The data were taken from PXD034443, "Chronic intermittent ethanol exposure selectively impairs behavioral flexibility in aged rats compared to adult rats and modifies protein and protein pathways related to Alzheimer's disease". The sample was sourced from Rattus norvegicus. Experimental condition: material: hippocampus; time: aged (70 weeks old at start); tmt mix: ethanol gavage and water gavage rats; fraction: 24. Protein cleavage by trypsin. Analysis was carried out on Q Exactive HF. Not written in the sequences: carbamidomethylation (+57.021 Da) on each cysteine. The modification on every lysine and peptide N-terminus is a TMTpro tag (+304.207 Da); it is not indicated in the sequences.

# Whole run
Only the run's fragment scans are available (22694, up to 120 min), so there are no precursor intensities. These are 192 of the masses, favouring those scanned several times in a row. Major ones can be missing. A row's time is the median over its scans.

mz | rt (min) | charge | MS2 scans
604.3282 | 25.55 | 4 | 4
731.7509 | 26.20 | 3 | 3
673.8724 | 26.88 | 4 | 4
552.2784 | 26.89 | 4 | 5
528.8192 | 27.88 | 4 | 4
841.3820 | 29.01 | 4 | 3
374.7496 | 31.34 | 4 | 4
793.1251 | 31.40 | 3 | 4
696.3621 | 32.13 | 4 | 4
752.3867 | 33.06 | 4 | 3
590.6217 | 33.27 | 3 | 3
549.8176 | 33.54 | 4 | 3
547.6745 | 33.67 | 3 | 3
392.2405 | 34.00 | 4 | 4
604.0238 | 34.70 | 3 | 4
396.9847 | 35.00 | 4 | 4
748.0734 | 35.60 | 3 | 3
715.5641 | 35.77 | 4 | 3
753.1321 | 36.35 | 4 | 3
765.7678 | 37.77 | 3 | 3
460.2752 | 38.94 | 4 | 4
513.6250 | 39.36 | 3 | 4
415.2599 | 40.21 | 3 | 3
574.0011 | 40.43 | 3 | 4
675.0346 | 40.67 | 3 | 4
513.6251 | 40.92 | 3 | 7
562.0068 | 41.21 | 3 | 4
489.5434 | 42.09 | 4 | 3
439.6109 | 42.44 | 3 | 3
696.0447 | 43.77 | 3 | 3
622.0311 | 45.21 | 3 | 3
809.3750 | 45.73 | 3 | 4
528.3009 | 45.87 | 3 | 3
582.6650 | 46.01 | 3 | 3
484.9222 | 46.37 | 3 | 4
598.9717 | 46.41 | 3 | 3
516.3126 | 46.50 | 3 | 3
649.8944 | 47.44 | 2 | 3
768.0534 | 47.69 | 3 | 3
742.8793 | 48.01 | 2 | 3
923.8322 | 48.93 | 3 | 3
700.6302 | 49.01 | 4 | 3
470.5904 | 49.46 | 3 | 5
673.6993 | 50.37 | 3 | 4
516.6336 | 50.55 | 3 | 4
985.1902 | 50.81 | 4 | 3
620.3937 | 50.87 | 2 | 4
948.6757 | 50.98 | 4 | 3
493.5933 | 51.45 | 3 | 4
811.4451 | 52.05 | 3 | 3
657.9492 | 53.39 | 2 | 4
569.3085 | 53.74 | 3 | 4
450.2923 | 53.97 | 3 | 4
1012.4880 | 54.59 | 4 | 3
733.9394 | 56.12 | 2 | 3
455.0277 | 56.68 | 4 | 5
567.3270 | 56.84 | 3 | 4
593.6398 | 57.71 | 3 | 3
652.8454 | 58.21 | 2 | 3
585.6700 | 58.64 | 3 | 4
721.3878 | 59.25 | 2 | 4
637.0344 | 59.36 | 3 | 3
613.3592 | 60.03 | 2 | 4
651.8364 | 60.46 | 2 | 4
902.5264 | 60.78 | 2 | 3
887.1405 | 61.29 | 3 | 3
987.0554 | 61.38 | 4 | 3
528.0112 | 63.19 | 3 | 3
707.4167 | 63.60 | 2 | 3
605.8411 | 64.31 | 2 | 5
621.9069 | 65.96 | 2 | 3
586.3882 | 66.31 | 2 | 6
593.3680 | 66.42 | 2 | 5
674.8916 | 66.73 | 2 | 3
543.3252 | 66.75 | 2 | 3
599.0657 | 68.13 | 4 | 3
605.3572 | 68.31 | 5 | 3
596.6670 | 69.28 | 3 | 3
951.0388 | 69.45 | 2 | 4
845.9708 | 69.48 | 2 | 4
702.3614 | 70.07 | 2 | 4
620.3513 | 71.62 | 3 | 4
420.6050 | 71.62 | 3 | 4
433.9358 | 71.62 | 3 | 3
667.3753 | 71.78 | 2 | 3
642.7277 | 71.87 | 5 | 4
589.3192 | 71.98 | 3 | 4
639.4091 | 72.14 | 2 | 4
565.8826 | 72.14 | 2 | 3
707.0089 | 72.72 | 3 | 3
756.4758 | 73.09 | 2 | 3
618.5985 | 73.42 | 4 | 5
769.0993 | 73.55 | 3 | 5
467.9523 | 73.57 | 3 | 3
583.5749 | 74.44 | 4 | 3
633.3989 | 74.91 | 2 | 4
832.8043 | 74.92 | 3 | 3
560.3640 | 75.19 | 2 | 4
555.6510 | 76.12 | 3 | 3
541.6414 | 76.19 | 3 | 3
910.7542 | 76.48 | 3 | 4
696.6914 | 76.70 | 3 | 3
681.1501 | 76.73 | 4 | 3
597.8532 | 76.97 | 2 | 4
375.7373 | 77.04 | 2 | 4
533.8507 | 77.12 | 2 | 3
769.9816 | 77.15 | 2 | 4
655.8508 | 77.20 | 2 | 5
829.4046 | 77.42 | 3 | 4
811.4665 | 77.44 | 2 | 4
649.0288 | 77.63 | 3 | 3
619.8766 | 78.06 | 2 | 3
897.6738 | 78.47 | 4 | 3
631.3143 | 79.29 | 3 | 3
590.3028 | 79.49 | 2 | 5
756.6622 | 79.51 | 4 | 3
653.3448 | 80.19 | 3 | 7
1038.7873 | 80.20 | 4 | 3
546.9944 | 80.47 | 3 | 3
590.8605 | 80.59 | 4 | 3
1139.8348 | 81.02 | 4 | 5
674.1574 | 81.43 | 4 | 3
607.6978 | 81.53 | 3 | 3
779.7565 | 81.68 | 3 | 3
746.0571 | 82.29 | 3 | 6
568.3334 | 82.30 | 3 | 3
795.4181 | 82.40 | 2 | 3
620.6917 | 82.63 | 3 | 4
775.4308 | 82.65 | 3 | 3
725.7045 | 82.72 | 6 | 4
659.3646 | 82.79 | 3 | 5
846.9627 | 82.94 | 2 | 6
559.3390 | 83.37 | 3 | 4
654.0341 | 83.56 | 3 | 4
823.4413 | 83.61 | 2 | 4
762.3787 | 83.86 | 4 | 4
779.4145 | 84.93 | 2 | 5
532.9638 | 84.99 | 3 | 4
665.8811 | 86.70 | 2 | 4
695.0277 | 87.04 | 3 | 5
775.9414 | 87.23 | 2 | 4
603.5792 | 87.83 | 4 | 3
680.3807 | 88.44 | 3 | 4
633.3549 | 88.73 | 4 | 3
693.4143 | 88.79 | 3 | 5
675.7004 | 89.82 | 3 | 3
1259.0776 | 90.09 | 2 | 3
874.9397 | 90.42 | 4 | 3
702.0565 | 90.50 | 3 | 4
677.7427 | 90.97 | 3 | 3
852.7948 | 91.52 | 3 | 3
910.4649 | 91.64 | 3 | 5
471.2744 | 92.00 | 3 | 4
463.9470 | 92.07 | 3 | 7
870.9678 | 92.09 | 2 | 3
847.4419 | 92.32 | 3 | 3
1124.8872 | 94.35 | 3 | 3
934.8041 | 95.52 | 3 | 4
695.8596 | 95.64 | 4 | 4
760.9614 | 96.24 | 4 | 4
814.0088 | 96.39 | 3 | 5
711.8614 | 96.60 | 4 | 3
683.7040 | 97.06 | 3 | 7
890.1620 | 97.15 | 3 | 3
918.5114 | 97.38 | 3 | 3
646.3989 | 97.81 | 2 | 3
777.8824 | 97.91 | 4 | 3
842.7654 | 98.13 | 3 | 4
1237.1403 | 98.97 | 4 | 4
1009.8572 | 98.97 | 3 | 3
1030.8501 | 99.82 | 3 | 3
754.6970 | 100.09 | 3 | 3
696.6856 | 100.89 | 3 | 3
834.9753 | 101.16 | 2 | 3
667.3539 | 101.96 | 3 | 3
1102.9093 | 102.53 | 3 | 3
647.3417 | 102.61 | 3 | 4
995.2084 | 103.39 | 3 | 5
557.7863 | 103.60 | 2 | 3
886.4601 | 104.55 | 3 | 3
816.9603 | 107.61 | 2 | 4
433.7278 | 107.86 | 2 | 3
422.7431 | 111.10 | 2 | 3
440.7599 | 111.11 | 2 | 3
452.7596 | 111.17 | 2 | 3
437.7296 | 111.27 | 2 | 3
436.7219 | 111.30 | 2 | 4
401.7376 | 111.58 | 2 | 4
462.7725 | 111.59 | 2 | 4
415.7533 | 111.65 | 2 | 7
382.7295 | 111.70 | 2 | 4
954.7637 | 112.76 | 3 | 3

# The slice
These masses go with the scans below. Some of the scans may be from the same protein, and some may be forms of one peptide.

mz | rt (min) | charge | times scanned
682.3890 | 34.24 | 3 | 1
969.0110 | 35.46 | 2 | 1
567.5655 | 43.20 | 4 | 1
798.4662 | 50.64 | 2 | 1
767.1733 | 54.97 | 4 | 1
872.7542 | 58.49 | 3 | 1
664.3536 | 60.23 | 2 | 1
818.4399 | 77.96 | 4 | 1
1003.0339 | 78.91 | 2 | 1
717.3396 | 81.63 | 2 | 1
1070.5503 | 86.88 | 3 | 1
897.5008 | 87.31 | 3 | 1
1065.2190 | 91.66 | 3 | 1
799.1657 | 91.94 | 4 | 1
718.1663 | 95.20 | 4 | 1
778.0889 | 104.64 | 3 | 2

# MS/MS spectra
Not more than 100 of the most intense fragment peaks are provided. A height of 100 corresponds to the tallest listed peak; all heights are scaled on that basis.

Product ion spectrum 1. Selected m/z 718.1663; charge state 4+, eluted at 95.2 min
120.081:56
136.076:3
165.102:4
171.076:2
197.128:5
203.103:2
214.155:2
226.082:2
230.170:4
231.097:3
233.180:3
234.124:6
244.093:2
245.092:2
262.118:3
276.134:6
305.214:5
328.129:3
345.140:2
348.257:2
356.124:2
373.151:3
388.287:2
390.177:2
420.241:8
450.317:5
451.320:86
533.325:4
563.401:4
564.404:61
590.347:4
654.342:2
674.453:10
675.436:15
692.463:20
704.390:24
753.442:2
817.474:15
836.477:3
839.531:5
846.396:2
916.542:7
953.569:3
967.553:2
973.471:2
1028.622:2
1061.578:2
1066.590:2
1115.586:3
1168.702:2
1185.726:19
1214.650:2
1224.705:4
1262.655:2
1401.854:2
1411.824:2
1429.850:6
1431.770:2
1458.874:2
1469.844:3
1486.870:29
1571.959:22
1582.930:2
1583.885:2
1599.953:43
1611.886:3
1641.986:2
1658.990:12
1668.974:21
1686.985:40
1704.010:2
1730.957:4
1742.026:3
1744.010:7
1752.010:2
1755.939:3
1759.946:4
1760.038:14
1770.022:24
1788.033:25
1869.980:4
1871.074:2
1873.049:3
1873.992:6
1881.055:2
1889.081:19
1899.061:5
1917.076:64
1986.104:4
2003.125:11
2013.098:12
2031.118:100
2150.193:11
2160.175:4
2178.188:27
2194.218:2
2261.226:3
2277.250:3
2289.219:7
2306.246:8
Candidates:
  DLGNLVLRPFGLSTENFQIK | 0.99
Source protein: Tetratricopeptide repeat protein 1 (Ttc1, F7ER79)
Fragment ions: [(451.32, "y1"), (564.40, "y2"), (692.46, "y3"), (839.53, "y4"), (953.57, "y5"), (420.24, "b1"), (533.33, "b2"), (590.35, "b3"), (704.39, "b4"), (817.47, "b5"), (916.54, "b6"), (1185.73, "b8"), (1429.85, "b10"), (1486.87, "b11"), (1599.95, "b12"), (1686.99, "b13"), (1788.03, "b14"), (1917.08, "b15"), (2031.12, "b16"), (2178.19, "b17"), (2306.25, "b18"), (674.45, "y3-H2O"), (675.44, "y3-NH3"), (1168.70, "b8-NH3"), (1469.84, "b11-NH3"), (1582.93, "b12-NH3"), (1668.97, "b13-H2O"), (1770.02, "b14-H2O"), (1899.06, "b15-H2O"), (2013.10, "b16-H2O"), (2160.18, "b17-H2O"), (2289.22, "b18-NH3"), (1401.85, "a10"), (1458.87, "a11"), (1571.96, "a12"), (1658.99, "a13"), (1760.04, "a14"), (1889.08, "a15"), (2003.13, "a16"), (2150.19, "a17"), (203.10, "internal TE-CO"), (226.08, "internal EN-H2O"), (231.10, "internal TE"), (234.12, "internal NF-CO"), (244.09, "internal EN"), (262.12, "internal NF"), (276.13, "internal FQ"), (345.14, "internal TEN"), (390.18, "internal NFQ"), (120.08, "imm F"), (305.21, "cleaved tag")]

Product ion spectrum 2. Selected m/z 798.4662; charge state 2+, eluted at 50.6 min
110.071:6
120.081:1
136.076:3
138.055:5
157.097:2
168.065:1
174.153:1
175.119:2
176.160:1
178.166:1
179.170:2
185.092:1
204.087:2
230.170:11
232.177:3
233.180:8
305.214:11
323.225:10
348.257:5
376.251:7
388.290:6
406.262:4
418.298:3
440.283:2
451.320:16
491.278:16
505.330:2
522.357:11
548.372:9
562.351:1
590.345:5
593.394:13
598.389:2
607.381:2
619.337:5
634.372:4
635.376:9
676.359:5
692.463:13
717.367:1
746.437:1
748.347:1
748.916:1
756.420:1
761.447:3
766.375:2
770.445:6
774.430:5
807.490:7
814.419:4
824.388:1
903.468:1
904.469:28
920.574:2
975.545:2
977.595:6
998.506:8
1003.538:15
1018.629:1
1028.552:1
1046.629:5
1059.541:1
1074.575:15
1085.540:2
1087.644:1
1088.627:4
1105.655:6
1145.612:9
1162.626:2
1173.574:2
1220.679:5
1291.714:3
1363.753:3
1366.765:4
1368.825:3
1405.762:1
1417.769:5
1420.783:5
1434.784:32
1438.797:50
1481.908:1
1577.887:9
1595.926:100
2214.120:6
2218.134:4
Candidates:
  ADQGLDVAAK | 0.99
Source protein: Microtubule-associated protein 2 (Map2, P15146)
Fragment ions: [(451.32, "y1"), (522.36, "y2"), (593.39, "y3"), (692.46, "y4"), (807.49, "y5"), (920.57, "y6"), (977.60, "y7"), (1105.66, "y8"), (1220.68, "y9"), (376.25, "b1"), (491.28, "b2"), (619.34, "b3"), (676.36, "b4"), (904.47, "b6"), (1003.54, "b7"), (1074.58, "b8"), (1145.61, "b9"), (505.33, "y2-NH3"), (1087.64, "y8-H2O"), (1088.63, "y8-NH3"), (348.26, "a1"), (975.55, "a7"), (1595.93, "parent"), (305.21, "cleaved tag")]

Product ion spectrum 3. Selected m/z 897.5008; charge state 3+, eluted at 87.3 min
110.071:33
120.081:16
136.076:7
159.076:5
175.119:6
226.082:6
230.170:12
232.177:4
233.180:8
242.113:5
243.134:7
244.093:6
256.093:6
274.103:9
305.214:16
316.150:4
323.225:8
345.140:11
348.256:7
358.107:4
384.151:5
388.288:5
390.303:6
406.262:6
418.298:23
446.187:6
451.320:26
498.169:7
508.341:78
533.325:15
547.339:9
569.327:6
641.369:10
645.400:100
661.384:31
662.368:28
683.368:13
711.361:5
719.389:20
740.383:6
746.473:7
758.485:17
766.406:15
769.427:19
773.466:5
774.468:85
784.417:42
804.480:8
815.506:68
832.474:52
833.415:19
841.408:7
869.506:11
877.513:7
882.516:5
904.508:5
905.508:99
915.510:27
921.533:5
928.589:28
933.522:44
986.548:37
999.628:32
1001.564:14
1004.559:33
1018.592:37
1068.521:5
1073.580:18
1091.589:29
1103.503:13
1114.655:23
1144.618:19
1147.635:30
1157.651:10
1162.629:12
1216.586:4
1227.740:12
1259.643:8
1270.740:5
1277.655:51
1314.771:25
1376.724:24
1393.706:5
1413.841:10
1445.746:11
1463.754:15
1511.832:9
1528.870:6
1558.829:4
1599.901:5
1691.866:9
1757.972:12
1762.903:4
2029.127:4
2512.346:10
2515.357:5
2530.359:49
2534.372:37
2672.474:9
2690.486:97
Candidates:
  LEN[Deamidated]GLTASADVSLDALGLHGK | 0.98
Source protein: Formin 2 (Fmn2, A0A8I6AUE2)
Fragment ions: [(451.32, "y1"), (508.34, "y2"), (645.40, "y3"), (758.49, "y4"), (815.51, "y5"), (928.59, "y6"), (999.63, "y7"), (1114.66, "y8"), (1227.74, "y9"), (1314.77, "y10"), (1413.84, "y11"), (1528.87, "y12"), (1599.90, "y13"), (1757.97, "y15"), (986.55, "y17++"), (2029.13, "y18"), (418.30, "b1"), (547.34, "b2"), (662.37, "b3"), (719.39, "b4"), (832.47, "b5"), (933.52, "b6"), (1004.56, "b7"), (1091.59, "b8"), (1162.63, "b9"), (1277.66, "b10"), (1376.72, "b11"), (1463.75, "b12"), (1691.87, "b14"), (1762.90, "b15"), (1511.83, "y12-NH3"), (915.51, "b6-H2O"), (1073.58, "b8-H2O"), (1144.62, "b9-H2O"), (1259.64, "b10-H2O"), (1445.75, "b12-H2O"), (1558.83, "b13-H2O"), (390.30, "a1"), (804.48, "a5"), (2690.49, "parent"), (159.08, "internal AS"), (256.09, "internal SAD-H2O"), (274.10, "internal SAD"), (316.15, "internal SLD"), (345.14, "internal ASAD"), (110.07, "imm H"), (305.21, "cleaved tag")]

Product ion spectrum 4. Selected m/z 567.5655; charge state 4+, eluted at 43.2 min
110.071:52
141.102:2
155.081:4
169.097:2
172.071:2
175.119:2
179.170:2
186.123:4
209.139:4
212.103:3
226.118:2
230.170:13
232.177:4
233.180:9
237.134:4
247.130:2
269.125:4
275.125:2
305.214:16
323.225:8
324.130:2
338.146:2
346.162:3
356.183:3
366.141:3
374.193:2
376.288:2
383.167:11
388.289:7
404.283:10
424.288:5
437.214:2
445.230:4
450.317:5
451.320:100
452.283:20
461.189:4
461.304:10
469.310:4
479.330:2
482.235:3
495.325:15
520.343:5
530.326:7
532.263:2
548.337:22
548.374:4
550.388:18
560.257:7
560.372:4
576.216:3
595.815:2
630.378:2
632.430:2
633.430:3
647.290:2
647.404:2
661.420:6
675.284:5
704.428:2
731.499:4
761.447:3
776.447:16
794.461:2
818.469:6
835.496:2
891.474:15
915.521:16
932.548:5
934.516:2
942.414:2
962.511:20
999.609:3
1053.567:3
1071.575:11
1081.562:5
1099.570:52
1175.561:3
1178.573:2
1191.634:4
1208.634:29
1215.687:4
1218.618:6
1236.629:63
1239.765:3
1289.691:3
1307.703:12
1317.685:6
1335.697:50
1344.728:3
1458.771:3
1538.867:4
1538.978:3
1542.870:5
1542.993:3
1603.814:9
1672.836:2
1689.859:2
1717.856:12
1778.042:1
Candidates:
  VGSLDN[Deamidated]AHHVPGGGNVK | 0.99
Source protein: Microtubule-associated protein 2 (Map2, P15146)
Fragment ions: [(451.32, "y1"), (550.39, "y2"), (835.50, "y6"), (932.55, "y7"), (404.28, "b1"), (461.30, "b2"), (548.34, "b3"), (661.42, "b4"), (776.45, "b5"), (891.47, "b6"), (962.51, "b7"), (1099.57, "b8"), (1236.63, "b9"), (1335.70, "b10"), (1603.81, "b14"), (1717.86, "b15"), (647.40, "y3-NH3"), (704.43, "y4-NH3"), (761.45, "y5-NH3"), (818.47, "y6-NH3"), (915.52, "y7-NH3"), (530.33, "b3-H2O"), (1081.56, "b8-H2O"), (1218.62, "b9-H2O"), (1317.69, "b10-H2O"), (376.29, "a1"), (520.34, "a3"), (934.52, "a7"), (1071.58, "a8"), (1208.63, "a9"), (1307.70, "a10"), (1689.86, "a15"), (155.08, "internal PG"), (172.07, "internal GN"), (209.14, "internal HV-CO"), (212.10, "internal PGG"), (237.13, "internal HV"), (247.13, "internal HH-CO"), (269.13, "internal PGGG"), (275.13, "internal HH"), (324.13, "internal N[Deamidated]AH"), (346.16, "internal AHH"), (374.19, "internal HHV"), (383.17, "internal PGGGN"), (445.23, "internal AHHV"), (461.19, "internal N[Deamidated]AHH"), (482.24, "internal PGGGNV"), (110.07, "imm H"), (305.21, "cleaved tag")]

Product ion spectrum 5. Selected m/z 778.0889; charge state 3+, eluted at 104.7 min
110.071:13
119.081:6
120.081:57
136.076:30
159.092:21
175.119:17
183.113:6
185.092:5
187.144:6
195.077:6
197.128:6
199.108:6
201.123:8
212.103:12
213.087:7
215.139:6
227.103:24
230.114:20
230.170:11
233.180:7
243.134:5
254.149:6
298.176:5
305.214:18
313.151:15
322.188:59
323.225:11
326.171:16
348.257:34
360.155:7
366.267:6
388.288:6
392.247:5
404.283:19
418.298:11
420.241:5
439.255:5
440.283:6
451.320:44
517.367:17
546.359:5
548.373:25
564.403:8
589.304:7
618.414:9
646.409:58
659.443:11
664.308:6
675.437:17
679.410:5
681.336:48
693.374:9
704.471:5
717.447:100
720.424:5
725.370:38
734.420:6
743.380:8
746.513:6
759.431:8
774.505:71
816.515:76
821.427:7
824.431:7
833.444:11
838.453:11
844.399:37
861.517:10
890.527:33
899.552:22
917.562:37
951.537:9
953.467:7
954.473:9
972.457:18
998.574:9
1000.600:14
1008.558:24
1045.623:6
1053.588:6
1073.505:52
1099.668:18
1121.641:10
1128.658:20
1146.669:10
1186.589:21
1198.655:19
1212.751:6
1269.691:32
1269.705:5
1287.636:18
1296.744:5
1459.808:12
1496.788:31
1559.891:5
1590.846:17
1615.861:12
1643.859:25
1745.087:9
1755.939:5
Candidates:
  VLEAVTQTLTQYPFDFR | 0.99
Source protein: Ectonucleoside triphosphate diphosphohydrolase 2 (Entpd2, O35795)
Fragment ions: [(175.12, "y1"), (322.19, "y2"), (681.34, "y5"), (844.40, "y6"), (972.46, "y7"), (1073.51, "y8"), (1186.59, "y9"), (1287.64, "y10"), (404.28, "b1"), (517.37, "b2"), (646.41, "b3"), (717.45, "b4"), (816.52, "b5"), (917.56, "b6"), (1045.62, "b7"), (1146.67, "b8"), (664.31, "y5-NH3"), (899.55, "b6-H2O"), (1128.66, "b8-H2O"), (618.41, "a3"), (183.11, "internal VT-H2O"), (187.14, "internal TL-CO"), (197.13, "internal TL-H2O"), (201.12, "internal VT"), (212.10, "internal TQ-H2O"), (215.14, "internal TL"), (230.11, "internal TQ"), (243.13, "internal LE"), (360.16, "internal PFD"), (120.08, "imm F"), (136.08, "imm Y"), (305.21, "cleaved tag")]

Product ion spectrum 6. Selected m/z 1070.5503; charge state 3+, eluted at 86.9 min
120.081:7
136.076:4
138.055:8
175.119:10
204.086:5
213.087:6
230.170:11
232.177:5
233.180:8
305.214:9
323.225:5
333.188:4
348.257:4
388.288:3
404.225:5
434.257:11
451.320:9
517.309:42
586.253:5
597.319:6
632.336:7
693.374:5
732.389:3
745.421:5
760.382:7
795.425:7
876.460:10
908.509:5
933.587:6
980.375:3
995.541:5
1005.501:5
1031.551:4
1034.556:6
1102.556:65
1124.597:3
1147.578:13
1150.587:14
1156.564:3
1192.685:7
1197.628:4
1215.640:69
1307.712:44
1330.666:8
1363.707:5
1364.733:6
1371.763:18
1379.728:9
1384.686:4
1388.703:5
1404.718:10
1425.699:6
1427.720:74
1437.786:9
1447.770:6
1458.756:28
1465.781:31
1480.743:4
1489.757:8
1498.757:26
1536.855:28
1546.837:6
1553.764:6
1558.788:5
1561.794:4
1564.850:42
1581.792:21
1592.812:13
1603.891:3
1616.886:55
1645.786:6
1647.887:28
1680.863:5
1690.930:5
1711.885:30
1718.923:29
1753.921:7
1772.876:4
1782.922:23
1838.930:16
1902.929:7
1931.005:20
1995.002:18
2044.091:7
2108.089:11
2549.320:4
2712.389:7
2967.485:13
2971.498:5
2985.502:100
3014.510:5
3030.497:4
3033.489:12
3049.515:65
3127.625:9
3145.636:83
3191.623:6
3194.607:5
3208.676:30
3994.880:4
Candidates:
  EYYKN[Deamidated]GTVM[Oxidation]APDLPEMLDLAGTR | 0.99
Source protein: Microtubule-associated protein 2 (Map2, P15146)
Fragment ions: [(175.12, "y1"), (333.19, "y3"), (404.23, "y4"), (517.31, "y5"), (632.34, "y6"), (745.42, "y7"), (876.46, "y8"), (1005.50, "y9"), (1102.56, "y10"), (1215.64, "y11"), (1330.67, "y12"), (1427.72, "y13"), (1498.76, "y14"), (1645.79, "y15"), (1902.93, "y18"), (1388.70, "y22++"), (434.26, "b1"), (597.32, "b2"), (760.38, "b3"), (1192.69, "b4"), (1307.71, "b5"), (1364.73, "b6"), (1465.78, "b7"), (1564.85, "b8"), (1711.89, "b9"), (1782.92, "b10"), (1995.00, "b12"), (2108.09, "b13"), (1197.63, "y11-H2O"), (1480.74, "y14-H2O"), (1581.79, "y15-CH4SO"), (1680.86, "y16-CH4SO"), (1838.93, "y18-CH4SO"), (2549.32, "y21-CH4SO"), (2712.39, "y22-CH4SO"), (1447.77, "b7-H2O"), (1546.84, "b8-H2O"), (1647.89, "b9-CH4SO"), (1718.92, "b10-CH4SO"), (1931.01, "b12-CH4SO"), (2044.09, "b13-CH4SO"), (732.39, "a3"), (1437.79, "a7"), (1536.86, "a8"), (213.09, "internal PD"), (586.25, "internal PEMLD"), (136.08, "imm Y"), (305.21, "cleaved tag")]

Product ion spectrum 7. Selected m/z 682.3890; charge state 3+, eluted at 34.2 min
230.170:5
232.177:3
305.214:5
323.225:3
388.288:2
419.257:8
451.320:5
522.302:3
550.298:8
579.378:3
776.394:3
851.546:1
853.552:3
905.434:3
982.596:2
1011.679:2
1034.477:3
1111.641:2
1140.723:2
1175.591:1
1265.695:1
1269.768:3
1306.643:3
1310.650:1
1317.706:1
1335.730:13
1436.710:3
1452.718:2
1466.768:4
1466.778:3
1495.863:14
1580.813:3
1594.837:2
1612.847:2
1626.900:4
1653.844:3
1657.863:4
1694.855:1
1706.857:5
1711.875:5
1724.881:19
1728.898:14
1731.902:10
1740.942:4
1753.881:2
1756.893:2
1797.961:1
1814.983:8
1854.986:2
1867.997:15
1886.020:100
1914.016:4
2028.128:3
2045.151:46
Candidates:
  NMPEEEKQK | 0.99
Source protein: Tetratricopeptide repeat protein 1 (Ttc1, F7ER79)
Fragment ions: [(451.32, "y1"), (579.38, "y2"), (1011.68, "y3"), (1140.72, "y4"), (1269.77, "y5"), (1495.86, "y7"), (1626.90, "y8"), (419.26, "b1"), (550.30, "b2"), (776.39, "b4"), (905.43, "b5"), (1034.48, "b6"), (1466.78, "b7"), (1594.84, "b8"), (522.30, "a2"), (2045.15, "parent"), (305.21, "cleaved tag")]

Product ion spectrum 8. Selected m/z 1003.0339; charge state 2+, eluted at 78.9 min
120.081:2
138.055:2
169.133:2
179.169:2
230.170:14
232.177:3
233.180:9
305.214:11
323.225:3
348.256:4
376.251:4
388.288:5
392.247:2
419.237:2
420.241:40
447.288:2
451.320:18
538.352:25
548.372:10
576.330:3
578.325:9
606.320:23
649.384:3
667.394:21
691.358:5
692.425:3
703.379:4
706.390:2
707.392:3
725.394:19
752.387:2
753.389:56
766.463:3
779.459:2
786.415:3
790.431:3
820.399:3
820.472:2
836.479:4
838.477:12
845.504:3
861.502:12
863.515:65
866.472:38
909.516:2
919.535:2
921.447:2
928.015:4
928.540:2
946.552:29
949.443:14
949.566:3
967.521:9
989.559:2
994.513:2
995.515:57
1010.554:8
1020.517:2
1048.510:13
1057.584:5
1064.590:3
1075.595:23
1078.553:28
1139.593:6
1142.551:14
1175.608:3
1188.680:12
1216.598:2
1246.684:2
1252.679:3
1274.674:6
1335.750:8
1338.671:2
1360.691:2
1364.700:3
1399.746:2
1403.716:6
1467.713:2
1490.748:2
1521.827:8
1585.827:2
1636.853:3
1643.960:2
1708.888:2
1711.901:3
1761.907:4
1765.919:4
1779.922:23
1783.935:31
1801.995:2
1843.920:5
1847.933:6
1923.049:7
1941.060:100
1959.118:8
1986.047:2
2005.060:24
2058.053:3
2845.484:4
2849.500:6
Candidates:
  DWFIEM[Oxidation]PVESK | 0.99
Source protein: Microtubule-associated protein 2 (Map2, P15146)
Fragment ions: [(451.32, "y1"), (538.35, "y2"), (667.39, "y3"), (766.46, "y4"), (863.52, "y5"), (1010.55, "y6"), (1139.59, "y7"), (1252.68, "y8"), (1399.75, "y9"), (1585.83, "y10"), (420.24, "b1"), (606.32, "b2"), (753.39, "b3"), (866.47, "b4"), (995.52, "b5"), (1142.55, "b6"), (1338.67, "b8"), (1467.71, "b9"), (649.38, "y3-H2O"), (845.50, "y5-H2O"), (946.55, "y6-CH4SO"), (1075.60, "y7-CH4SO"), (1188.68, "y8-CH4SO"), (1335.75, "y9-CH4SO"), (1521.83, "y10-CH4SO"), (1078.55, "b6-CH4SO"), (1175.61, "b7-CH4SO"), (1274.67, "b8-CH4SO"), (1403.72, "b9-CH4SO"), (1490.75, "b10-CH4SO"), (392.25, "a1"), (578.33, "a2"), (725.39, "a3"), (838.48, "a4"), (967.52, "a5"), (994.51, "parent-NH3++"), (2005.06, "parent"), (120.08, "imm F"), (305.21, "cleaved tag")]

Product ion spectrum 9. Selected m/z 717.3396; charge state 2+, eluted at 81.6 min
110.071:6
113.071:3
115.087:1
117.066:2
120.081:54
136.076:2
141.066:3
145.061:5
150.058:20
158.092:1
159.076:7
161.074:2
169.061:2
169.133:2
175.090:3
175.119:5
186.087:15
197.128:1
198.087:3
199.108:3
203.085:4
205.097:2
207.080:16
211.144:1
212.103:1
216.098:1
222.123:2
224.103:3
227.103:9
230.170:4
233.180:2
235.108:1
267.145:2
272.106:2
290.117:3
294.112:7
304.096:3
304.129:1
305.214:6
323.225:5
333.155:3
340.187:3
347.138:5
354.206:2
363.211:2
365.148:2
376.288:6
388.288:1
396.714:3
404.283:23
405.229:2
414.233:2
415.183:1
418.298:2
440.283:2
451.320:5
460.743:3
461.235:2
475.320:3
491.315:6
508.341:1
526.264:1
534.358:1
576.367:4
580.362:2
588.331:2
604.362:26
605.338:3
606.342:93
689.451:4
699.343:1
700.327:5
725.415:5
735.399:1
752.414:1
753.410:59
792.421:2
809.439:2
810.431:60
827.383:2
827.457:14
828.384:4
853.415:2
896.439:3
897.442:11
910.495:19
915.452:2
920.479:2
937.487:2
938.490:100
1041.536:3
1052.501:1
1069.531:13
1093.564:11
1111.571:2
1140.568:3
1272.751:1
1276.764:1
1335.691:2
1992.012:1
Candidates:
  VSDFGQMASGM | 0.99
Source protein: Microtubule-associated protein 2 (Map2, P15146)
Fragment ions: [(150.06, "y1"), (207.08, "y2"), (294.11, "y3"), (365.15, "y4"), (404.28, "b1"), (491.32, "b2"), (606.34, "b3"), (753.41, "b4"), (810.43, "b5"), (938.49, "b6"), (1069.53, "b7"), (1140.57, "b8"), (347.14, "y4-H2O"), (588.33, "b3-H2O"), (735.40, "b4-H2O"), (792.42, "b5-H2O"), (920.48, "b6-H2O"), (1052.50, "b7-NH3"), (376.29, "a1"), (725.42, "a4"), (910.50, "a6"), (1041.54, "a7"), (117.07, "internal SG-CO"), (141.07, "internal AS-H2O"), (145.06, "internal SG"), (158.09, "internal GQ-CO"), (159.08, "internal AS"), (175.09, "internal MA-CO"), (186.09, "internal GQ"), (198.09, "internal ASG-H2O"), (203.09, "internal MA"), (205.10, "internal FG"), (216.10, "internal ASG"), (272.11, "internal MAS-H2O"), (290.12, "internal MAS"), (333.16, "internal FGQ"), (120.08, "imm F"), (305.21, "cleaved tag")]

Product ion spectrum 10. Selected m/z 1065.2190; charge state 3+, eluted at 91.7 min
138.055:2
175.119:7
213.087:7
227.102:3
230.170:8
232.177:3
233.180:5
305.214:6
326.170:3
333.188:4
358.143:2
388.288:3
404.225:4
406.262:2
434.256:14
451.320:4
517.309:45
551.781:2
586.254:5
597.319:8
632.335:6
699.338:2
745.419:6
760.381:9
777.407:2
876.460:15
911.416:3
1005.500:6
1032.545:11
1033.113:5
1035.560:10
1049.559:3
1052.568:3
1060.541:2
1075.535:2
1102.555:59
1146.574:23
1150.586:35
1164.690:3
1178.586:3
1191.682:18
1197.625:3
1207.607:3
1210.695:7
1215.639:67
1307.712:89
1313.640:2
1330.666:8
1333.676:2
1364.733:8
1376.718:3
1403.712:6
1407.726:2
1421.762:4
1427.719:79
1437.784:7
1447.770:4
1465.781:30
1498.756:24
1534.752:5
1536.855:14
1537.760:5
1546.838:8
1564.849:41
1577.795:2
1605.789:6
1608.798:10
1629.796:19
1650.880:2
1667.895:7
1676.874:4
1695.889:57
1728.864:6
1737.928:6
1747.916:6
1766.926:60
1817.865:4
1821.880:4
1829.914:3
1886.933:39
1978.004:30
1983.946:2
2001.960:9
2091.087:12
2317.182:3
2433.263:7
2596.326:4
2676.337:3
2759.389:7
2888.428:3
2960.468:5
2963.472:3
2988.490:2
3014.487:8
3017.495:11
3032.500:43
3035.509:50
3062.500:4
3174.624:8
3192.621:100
Compared with scan 6, this peptide measures about 15.99 Da lighter. The peaks in common include scan 6's y7, y8, y9, y10, y11, y12, y13 and y14. Shifted by that mass: scan 6's b9 to 1695.89, b10 to 1766.93, y15 to 1629.80, y18 to 1886.93.
Candidates:
  EYYKN[Deamidated]GTVMAPDLPEMLDLAGTR | 0.99
Source protein: Microtubule-associated protein 2 (Map2, P15146)
Fragment ions: [(175.12, "y1"), (333.19, "y3"), (404.23, "y4"), (517.31, "y5"), (632.34, "y6"), (745.42, "y7"), (876.46, "y8"), (1005.50, "y9"), (1102.56, "y10"), (551.78, "y10++"), (1215.64, "y11"), (1330.67, "y12"), (1427.72, "y13"), (1498.76, "y14"), (1629.80, "y15"), (1728.86, "y16"), (1829.91, "y17"), (1886.93, "y18"), (2001.96, "y19"), (434.26, "b1"), (597.32, "b2"), (760.38, "b3"), (1307.71, "b5"), (1364.73, "b6"), (1465.78, "b7"), (1564.85, "b8"), (1695.89, "b9"), (1766.93, "b10"), (1197.63, "y11-H2O"), (1313.64, "y12-NH3"), (1983.95, "y19-H2O"), (1447.77, "b7-H2O"), (1546.84, "b8-H2O"), (1150.59, "b15-H2O++"), (406.26, "a1"), (1437.78, "a7"), (1536.86, "a8"), (1667.90, "a9"), (213.09, "internal PD"), (227.10, "internal PE"), (326.17, "internal PDL"), (358.14, "internal PEM"), (586.25, "internal PEMLD"), (699.34, "internal PEMLDL"), (305.21, "cleaved tag")]

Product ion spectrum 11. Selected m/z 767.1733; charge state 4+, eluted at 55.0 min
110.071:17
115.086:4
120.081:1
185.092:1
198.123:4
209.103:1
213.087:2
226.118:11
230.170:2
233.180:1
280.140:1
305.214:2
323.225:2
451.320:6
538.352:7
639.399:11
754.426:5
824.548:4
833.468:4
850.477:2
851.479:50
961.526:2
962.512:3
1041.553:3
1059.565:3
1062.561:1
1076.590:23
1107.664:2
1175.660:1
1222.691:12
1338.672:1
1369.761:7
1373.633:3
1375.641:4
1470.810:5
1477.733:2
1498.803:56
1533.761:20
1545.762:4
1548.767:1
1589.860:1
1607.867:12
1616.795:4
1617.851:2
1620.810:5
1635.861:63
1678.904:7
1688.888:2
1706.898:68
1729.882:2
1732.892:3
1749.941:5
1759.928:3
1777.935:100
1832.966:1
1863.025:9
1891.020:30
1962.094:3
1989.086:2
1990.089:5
Candidates:
  SKPGEDFEHAALVPQPDTSK | 0.99
Source protein: Microtubule-associated protein 2 (Map2, P15146)
Fragment ions: [(451.32, "y1"), (538.35, "y2"), (639.40, "y3"), (754.43, "y4"), (851.48, "y5"), (1076.59, "y7"), (1175.66, "y8"), (824.55, "b2"), (1107.66, "b5"), (1222.69, "b6"), (1369.76, "b7"), (1498.80, "b8"), (1635.86, "b9"), (1706.90, "b10"), (1777.94, "b11"), (1891.02, "b12"), (1990.09, "b13"), (833.47, "y5-H2O"), (961.53, "y6-H2O"), (962.51, "y6-NH3"), (1059.57, "y7-NH3"), (1678.90, "y13-H2O"), (1617.85, "b9-H2O"), (1688.89, "b10-H2O"), (1759.93, "b11-H2O"), (1470.81, "a8"), (1607.87, "a9"), (1749.94, "a11"), (1863.03, "a12"), (1962.09, "a13"), (185.09, "internal PD-CO"), (198.12, "internal PQ-CO"), (209.10, "internal HA"), (213.09, "internal PD"), (226.12, "internal PQ"), (280.14, "internal HAA"), (110.07, "imm H"), (120.08, "imm F"), (305.21, "cleaved tag")]

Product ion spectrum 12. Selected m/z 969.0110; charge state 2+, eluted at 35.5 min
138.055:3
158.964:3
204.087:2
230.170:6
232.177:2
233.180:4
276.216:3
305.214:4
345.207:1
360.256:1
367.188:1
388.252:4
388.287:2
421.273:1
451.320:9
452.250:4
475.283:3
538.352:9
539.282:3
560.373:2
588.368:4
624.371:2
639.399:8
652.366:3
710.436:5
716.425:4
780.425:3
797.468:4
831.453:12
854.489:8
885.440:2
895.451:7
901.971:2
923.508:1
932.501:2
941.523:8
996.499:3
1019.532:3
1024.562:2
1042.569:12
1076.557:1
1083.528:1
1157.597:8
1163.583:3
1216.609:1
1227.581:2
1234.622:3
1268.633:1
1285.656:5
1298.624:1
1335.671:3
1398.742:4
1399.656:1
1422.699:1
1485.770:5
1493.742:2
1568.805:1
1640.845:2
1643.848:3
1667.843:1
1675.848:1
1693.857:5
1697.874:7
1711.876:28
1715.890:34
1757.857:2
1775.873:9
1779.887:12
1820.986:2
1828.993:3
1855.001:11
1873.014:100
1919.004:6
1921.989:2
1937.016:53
Candidates:
  M[Oxidation]SLQDTSGSATSK | 0.99
Source protein: Microtubule-associated protein 2 (Map2, P15146)
Fragment ions: [(451.32, "y1"), (538.35, "y2"), (639.40, "y3"), (710.44, "y4"), (797.47, "y5"), (854.49, "y6"), (941.52, "y7"), (1042.57, "y8"), (1157.60, "y9"), (1285.66, "y10"), (1398.74, "y11"), (1485.77, "y12"), (452.25, "b1"), (539.28, "b2"), (652.37, "b3"), (780.43, "b4"), (895.45, "b5"), (996.50, "b6"), (1083.53, "b7"), (1227.58, "b9"), (1298.62, "b10"), (923.51, "y7-H2O"), (1024.56, "y8-H2O"), (1268.63, "y10-NH3"), (475.28, "b2-CH4SO"), (588.37, "b3-CH4SO"), (716.43, "b4-CH4SO"), (831.45, "b5-CH4SO"), (932.50, "b6-CH4SO"), (1019.53, "b7-CH4SO"), (1076.56, "b8-CH4SO"), (1163.58, "b9-CH4SO"), (1234.62, "b10-CH4SO"), (1335.67, "b11-CH4SO"), (1422.70, "b12-CH4SO"), (624.37, "a3"), (1937.02, "parent"), (305.21, "cleaved tag")]

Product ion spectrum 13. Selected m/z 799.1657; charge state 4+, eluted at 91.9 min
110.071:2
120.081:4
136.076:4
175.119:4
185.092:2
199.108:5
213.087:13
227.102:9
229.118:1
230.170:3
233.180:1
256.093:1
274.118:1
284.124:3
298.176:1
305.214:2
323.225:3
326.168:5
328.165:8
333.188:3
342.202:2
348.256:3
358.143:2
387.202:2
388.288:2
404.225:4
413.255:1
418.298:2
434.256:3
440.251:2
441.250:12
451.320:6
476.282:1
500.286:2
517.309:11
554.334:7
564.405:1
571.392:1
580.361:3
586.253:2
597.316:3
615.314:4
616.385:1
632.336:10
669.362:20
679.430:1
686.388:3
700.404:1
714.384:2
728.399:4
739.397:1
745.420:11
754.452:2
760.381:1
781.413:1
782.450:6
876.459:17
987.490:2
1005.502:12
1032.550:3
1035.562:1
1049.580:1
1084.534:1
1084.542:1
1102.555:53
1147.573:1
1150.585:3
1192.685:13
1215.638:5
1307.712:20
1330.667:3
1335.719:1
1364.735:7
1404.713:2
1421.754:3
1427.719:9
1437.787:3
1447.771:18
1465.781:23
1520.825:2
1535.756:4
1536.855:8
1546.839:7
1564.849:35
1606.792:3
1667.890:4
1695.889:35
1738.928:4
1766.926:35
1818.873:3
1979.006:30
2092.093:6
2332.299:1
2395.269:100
Same neutral mass as scan 10, at another charge and at about the same time. Recurring here: scan 10's y6, y7, y8, y9, y10, y11, y12 and y13.
Candidates:
  EYYKN[Deamidated]GTVMAPDLPEMLDLAGTR | 0.99
Source protein: Microtubule-associated protein 2 (Map2, P15146)
Fragment ions: [(175.12, "y1"), (333.19, "y3"), (404.23, "y4"), (517.31, "y5"), (632.34, "y6"), (745.42, "y7"), (876.46, "y8"), (1005.50, "y9"), (1102.56, "y10"), (1215.64, "y11"), (1330.67, "y12"), (1427.72, "y13"), (434.26, "b1"), (597.32, "b2"), (760.38, "b3"), (1192.69, "b4"), (1307.71, "b5"), (1364.74, "b6"), (1465.78, "b7"), (1564.85, "b8"), (1695.89, "b9"), (1766.93, "b10"), (1979.01, "b12"), (2092.09, "b13"), (387.20, "y4-NH3"), (500.29, "y5-NH3"), (615.31, "y6-NH3"), (728.40, "y7-NH3"), (987.49, "y9-H2O"), (1084.54, "y10-H2O"), (1447.77, "b7-H2O"), (1546.84, "b8-H2O"), (1150.59, "b15-H2O++"), (1437.79, "a7"), (1536.86, "a8"), (1667.89, "a9"), (1738.93, "a10"), (185.09, "internal PD-CO"), (199.11, "internal PE-CO"), (213.09, "internal PD"), (227.10, "internal PE"), (229.12, "internal DL"), (284.12, "internal APD"), (326.17, "internal PDL"), (342.20, "internal LDL"), (358.14, "internal PEM"), (586.25, "internal PEMLD"), (136.08, "imm Y"), (305.21, "cleaved tag")]

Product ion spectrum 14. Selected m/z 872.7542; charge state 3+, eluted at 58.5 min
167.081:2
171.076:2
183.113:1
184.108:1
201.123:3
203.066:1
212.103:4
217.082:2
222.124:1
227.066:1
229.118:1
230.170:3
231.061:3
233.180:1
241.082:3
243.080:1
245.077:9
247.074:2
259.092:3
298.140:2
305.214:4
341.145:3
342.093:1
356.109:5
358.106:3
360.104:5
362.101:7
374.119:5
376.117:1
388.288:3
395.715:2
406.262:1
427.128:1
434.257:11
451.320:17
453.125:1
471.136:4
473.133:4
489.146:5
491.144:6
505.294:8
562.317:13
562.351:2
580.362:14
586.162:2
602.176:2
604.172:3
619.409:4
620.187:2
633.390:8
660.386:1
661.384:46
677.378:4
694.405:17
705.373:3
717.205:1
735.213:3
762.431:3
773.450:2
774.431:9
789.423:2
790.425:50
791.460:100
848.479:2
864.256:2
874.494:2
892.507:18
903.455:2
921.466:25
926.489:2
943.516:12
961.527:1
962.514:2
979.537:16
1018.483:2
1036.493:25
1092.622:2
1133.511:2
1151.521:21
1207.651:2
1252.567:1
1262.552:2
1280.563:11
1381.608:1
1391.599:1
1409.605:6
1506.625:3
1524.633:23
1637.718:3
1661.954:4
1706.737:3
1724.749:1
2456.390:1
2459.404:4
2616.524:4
Candidates:
  EAGVEMDDEEDLSTPNEK | 0.99
Source protein: Aspartate--tRNA ligase, cytoplasmic (Dars1, P15178)
Fragment ions: [(451.32, "y1"), (580.36, "y2"), (694.41, "y3"), (791.46, "y4"), (892.51, "y5"), (979.54, "y6"), (1092.62, "y7"), (1207.65, "y8"), (434.26, "b1"), (505.29, "b2"), (562.32, "b3"), (661.38, "b4"), (790.43, "b5"), (921.47, "b6"), (1036.49, "b7"), (1151.52, "b8"), (1280.56, "b9"), (1409.61, "b10"), (1524.63, "b11"), (1637.72, "b12"), (1724.75, "b13"), (562.35, "y2-H2O"), (677.38, "y3-NH3"), (773.45, "y4-H2O"), (774.43, "y4-NH3"), (874.49, "y5-H2O"), (961.53, "y6-H2O"), (962.51, "y6-NH3"), (903.46, "b6-H2O"), (1018.48, "b7-H2O"), (1133.51, "b8-H2O"), (1262.55, "b9-H2O"), (1391.60, "b10-H2O"), (1506.63, "b11-H2O"), (1706.74, "b13-H2O"), (406.26, "a1"), (633.39, "a4"), (762.43, "a5"), (1252.57, "a9"), (1381.61, "a10"), (183.11, "internal LS-H2O"), (184.11, "internal PN-CO"), (201.12, "internal LS"), (203.07, "internal DD-CO"), (212.10, "internal PN"), (217.08, "internal DE-CO"), (227.07, "internal DE-H2O"), (229.12, "internal VE"), (231.06, "internal DD"), (241.08, "internal EE-H2O"), (245.08, "internal DE"), (247.07, "internal MD"), (259.09, "internal EE"), (341.15, "internal PNE"), (342.09, "internal DDE-H2O"), (356.11, "internal DEE-H2O"), (358.11, "internal EMD-H2O"), (360.10, "internal DDE"), (362.10, "internal MDD"), (374.12, "internal DEE"), (376.12, "internal EMD"), (489.15, "internal DDEE"), (491.14, "internal EMDD"), (305.21, "cleaved tag")]

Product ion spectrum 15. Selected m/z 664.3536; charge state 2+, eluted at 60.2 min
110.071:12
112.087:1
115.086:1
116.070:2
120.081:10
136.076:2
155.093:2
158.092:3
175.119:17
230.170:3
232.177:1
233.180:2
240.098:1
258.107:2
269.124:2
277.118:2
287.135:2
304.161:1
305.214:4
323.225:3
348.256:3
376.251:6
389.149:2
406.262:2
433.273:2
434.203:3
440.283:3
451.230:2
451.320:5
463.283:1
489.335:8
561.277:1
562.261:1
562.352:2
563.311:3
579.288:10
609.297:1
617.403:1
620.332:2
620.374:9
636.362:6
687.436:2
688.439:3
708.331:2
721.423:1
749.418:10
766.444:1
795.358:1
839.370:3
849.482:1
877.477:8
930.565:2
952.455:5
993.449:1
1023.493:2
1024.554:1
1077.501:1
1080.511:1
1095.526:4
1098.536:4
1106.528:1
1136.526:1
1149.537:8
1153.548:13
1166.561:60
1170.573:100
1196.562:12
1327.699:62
Candidates:
  ALMEQFER | 0.99
Source protein: Threonine synthase-like 2 (Thnsl2, Q5M7T9)
Fragment ions: [(175.12, "y1"), (304.16, "y2"), (451.23, "y3"), (579.29, "y4"), (708.33, "y5"), (839.37, "y6"), (952.46, "y7"), (376.25, "b1"), (489.34, "b2"), (620.37, "b3"), (749.42, "b4"), (877.48, "b5"), (1024.55, "b6"), (158.09, "y1-NH3"), (287.14, "y2-NH3"), (434.20, "y3-NH3"), (561.28, "y4-H2O"), (562.26, "y4-NH3"), (348.26, "a1"), (721.42, "a4"), (849.48, "a5"), (1327.70, "parent"), (389.15, "internal MEQ"), (112.09, "imm R-NH3"), (120.08, "imm F"), (305.21, "cleaved tag")]

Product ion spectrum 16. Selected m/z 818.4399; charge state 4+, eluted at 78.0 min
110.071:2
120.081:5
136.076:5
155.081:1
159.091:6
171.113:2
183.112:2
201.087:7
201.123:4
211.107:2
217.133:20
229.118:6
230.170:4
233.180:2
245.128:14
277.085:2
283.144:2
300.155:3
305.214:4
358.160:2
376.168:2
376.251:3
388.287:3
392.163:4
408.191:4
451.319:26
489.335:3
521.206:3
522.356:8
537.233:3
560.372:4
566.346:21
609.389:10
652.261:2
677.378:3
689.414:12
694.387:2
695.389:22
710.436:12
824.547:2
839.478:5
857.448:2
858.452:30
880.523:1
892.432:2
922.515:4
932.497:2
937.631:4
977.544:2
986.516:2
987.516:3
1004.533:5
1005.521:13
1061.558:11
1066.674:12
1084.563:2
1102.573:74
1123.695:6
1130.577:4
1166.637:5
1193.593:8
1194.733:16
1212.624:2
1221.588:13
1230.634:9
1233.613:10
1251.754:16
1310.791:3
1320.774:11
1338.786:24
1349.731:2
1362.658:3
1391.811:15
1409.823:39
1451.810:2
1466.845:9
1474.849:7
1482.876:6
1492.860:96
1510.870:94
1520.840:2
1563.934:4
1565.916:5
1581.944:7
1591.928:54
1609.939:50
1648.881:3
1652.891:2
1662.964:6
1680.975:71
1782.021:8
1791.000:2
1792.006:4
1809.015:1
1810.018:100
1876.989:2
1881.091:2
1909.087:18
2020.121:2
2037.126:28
Candidates:
  SKLEGAGSATVAEVEMPFYEDK | 0.99
Source protein: Microtubule-associated protein 2 (Map2, P15146)
Fragment ions: [(451.32, "y1"), (566.35, "y2"), (695.39, "y3"), (858.45, "y4"), (1005.52, "y5"), (1102.57, "y6"), (1233.61, "y7"), (1362.66, "y8"), (824.55, "b2"), (937.63, "b3"), (1066.67, "b4"), (1123.70, "b5"), (1194.73, "b6"), (1251.75, "b7"), (1338.79, "b8"), (1409.82, "b9"), (1510.87, "b10"), (1609.94, "b11"), (1680.98, "b12"), (1810.02, "b13"), (1909.09, "b14"), (677.38, "y3-H2O"), (987.52, "y5-H2O"), (1084.56, "y6-H2O"), (1320.77, "b8-H2O"), (1391.81, "b9-H2O"), (1492.86, "b10-H2O"), (1591.93, "b11-H2O"), (1662.96, "b12-H2O"), (1792.01, "b13-H2O"), (2020.12, "b15-H2O"), (1310.79, "a8"), (1482.88, "a10"), (1581.94, "a11"), (1782.02, "a13"), (1881.09, "a14"), (171.11, "internal VA"), (183.11, "internal TV-H2O"), (201.09, "internal AE"), (201.12, "internal TV"), (211.11, "internal EV-H2O"), (217.13, "internal PF-CO"), (229.12, "internal EV"), (245.13, "internal PF"), (300.16, "internal LEG"), (358.16, "internal EVE"), (376.17, "internal MPF"), (408.19, "internal PFY"), (537.23, "internal PFYE"), (652.26, "internal PFYED"), (120.08, "imm F"), (136.08, "imm Y"), (305.21, "cleaved tag")]

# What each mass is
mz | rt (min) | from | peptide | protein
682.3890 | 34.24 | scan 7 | NMPEEEKQK | Ttc1
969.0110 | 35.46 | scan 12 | M[Oxidation]SLQDTSGSATSK | Map2
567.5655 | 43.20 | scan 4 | VGSLDN[Deamidated]AHHVPGGGNVK | Map2
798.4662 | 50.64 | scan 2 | ADQGLDVAAK | Map2
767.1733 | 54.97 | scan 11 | SKPGEDFEHAALVPQPDTSK | Map2
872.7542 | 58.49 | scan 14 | EAGVEMDDEEDLSTPNEK | Dars1
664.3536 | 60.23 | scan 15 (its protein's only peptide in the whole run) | ALMEQFER | Thnsl2 (rests on one peptide)
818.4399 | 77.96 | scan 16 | SKLEGAGSATVAEVEMPFYEDK | Map2
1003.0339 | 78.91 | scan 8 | DWFIEM[Oxidation]PVESK | Map2
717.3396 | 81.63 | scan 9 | VSDFGQMASGM | Map2
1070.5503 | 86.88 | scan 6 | EYYKN[Deamidated]GTVM[Oxidation]APDLPEMLDLAGTR | Map2
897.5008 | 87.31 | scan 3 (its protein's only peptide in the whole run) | LEN[Deamidated]GLTASADVSLDALGLHGK | Fmn2 (rests on one peptide)
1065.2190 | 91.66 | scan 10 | EYYKN[Deamidated]GTVMAPDLPEMLDLAGTR | Map2
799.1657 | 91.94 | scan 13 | EYYKN[Deamidated]GTVMAPDLPEMLDLAGTR | Map2
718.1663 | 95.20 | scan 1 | DLGNLVLRPFGLSTENFQIK | Ttc1
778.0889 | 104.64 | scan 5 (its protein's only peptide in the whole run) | VLEAVTQTLTQYPFDFR | Entpd2 (rests on one peptide)

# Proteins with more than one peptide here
- Scans 1 and 7: 2 peptides of Tetratricopeptide repeat protein 1 (Ttc1, F7ER79). These scans cover residues 103-111 and 253-272 of its 292 residues.
- Scans 2, 4, 6, 8, 9, 10, 11, 12, 13 and 16: 8 peptides of Microtubule-associated protein 2 (Map2, P15146). These scans cover residues 186-205, 264-274, 352-364, 545-566, 798-820, 1037-1046, 1057-1067 and 1774-1790 of its 1861 residues.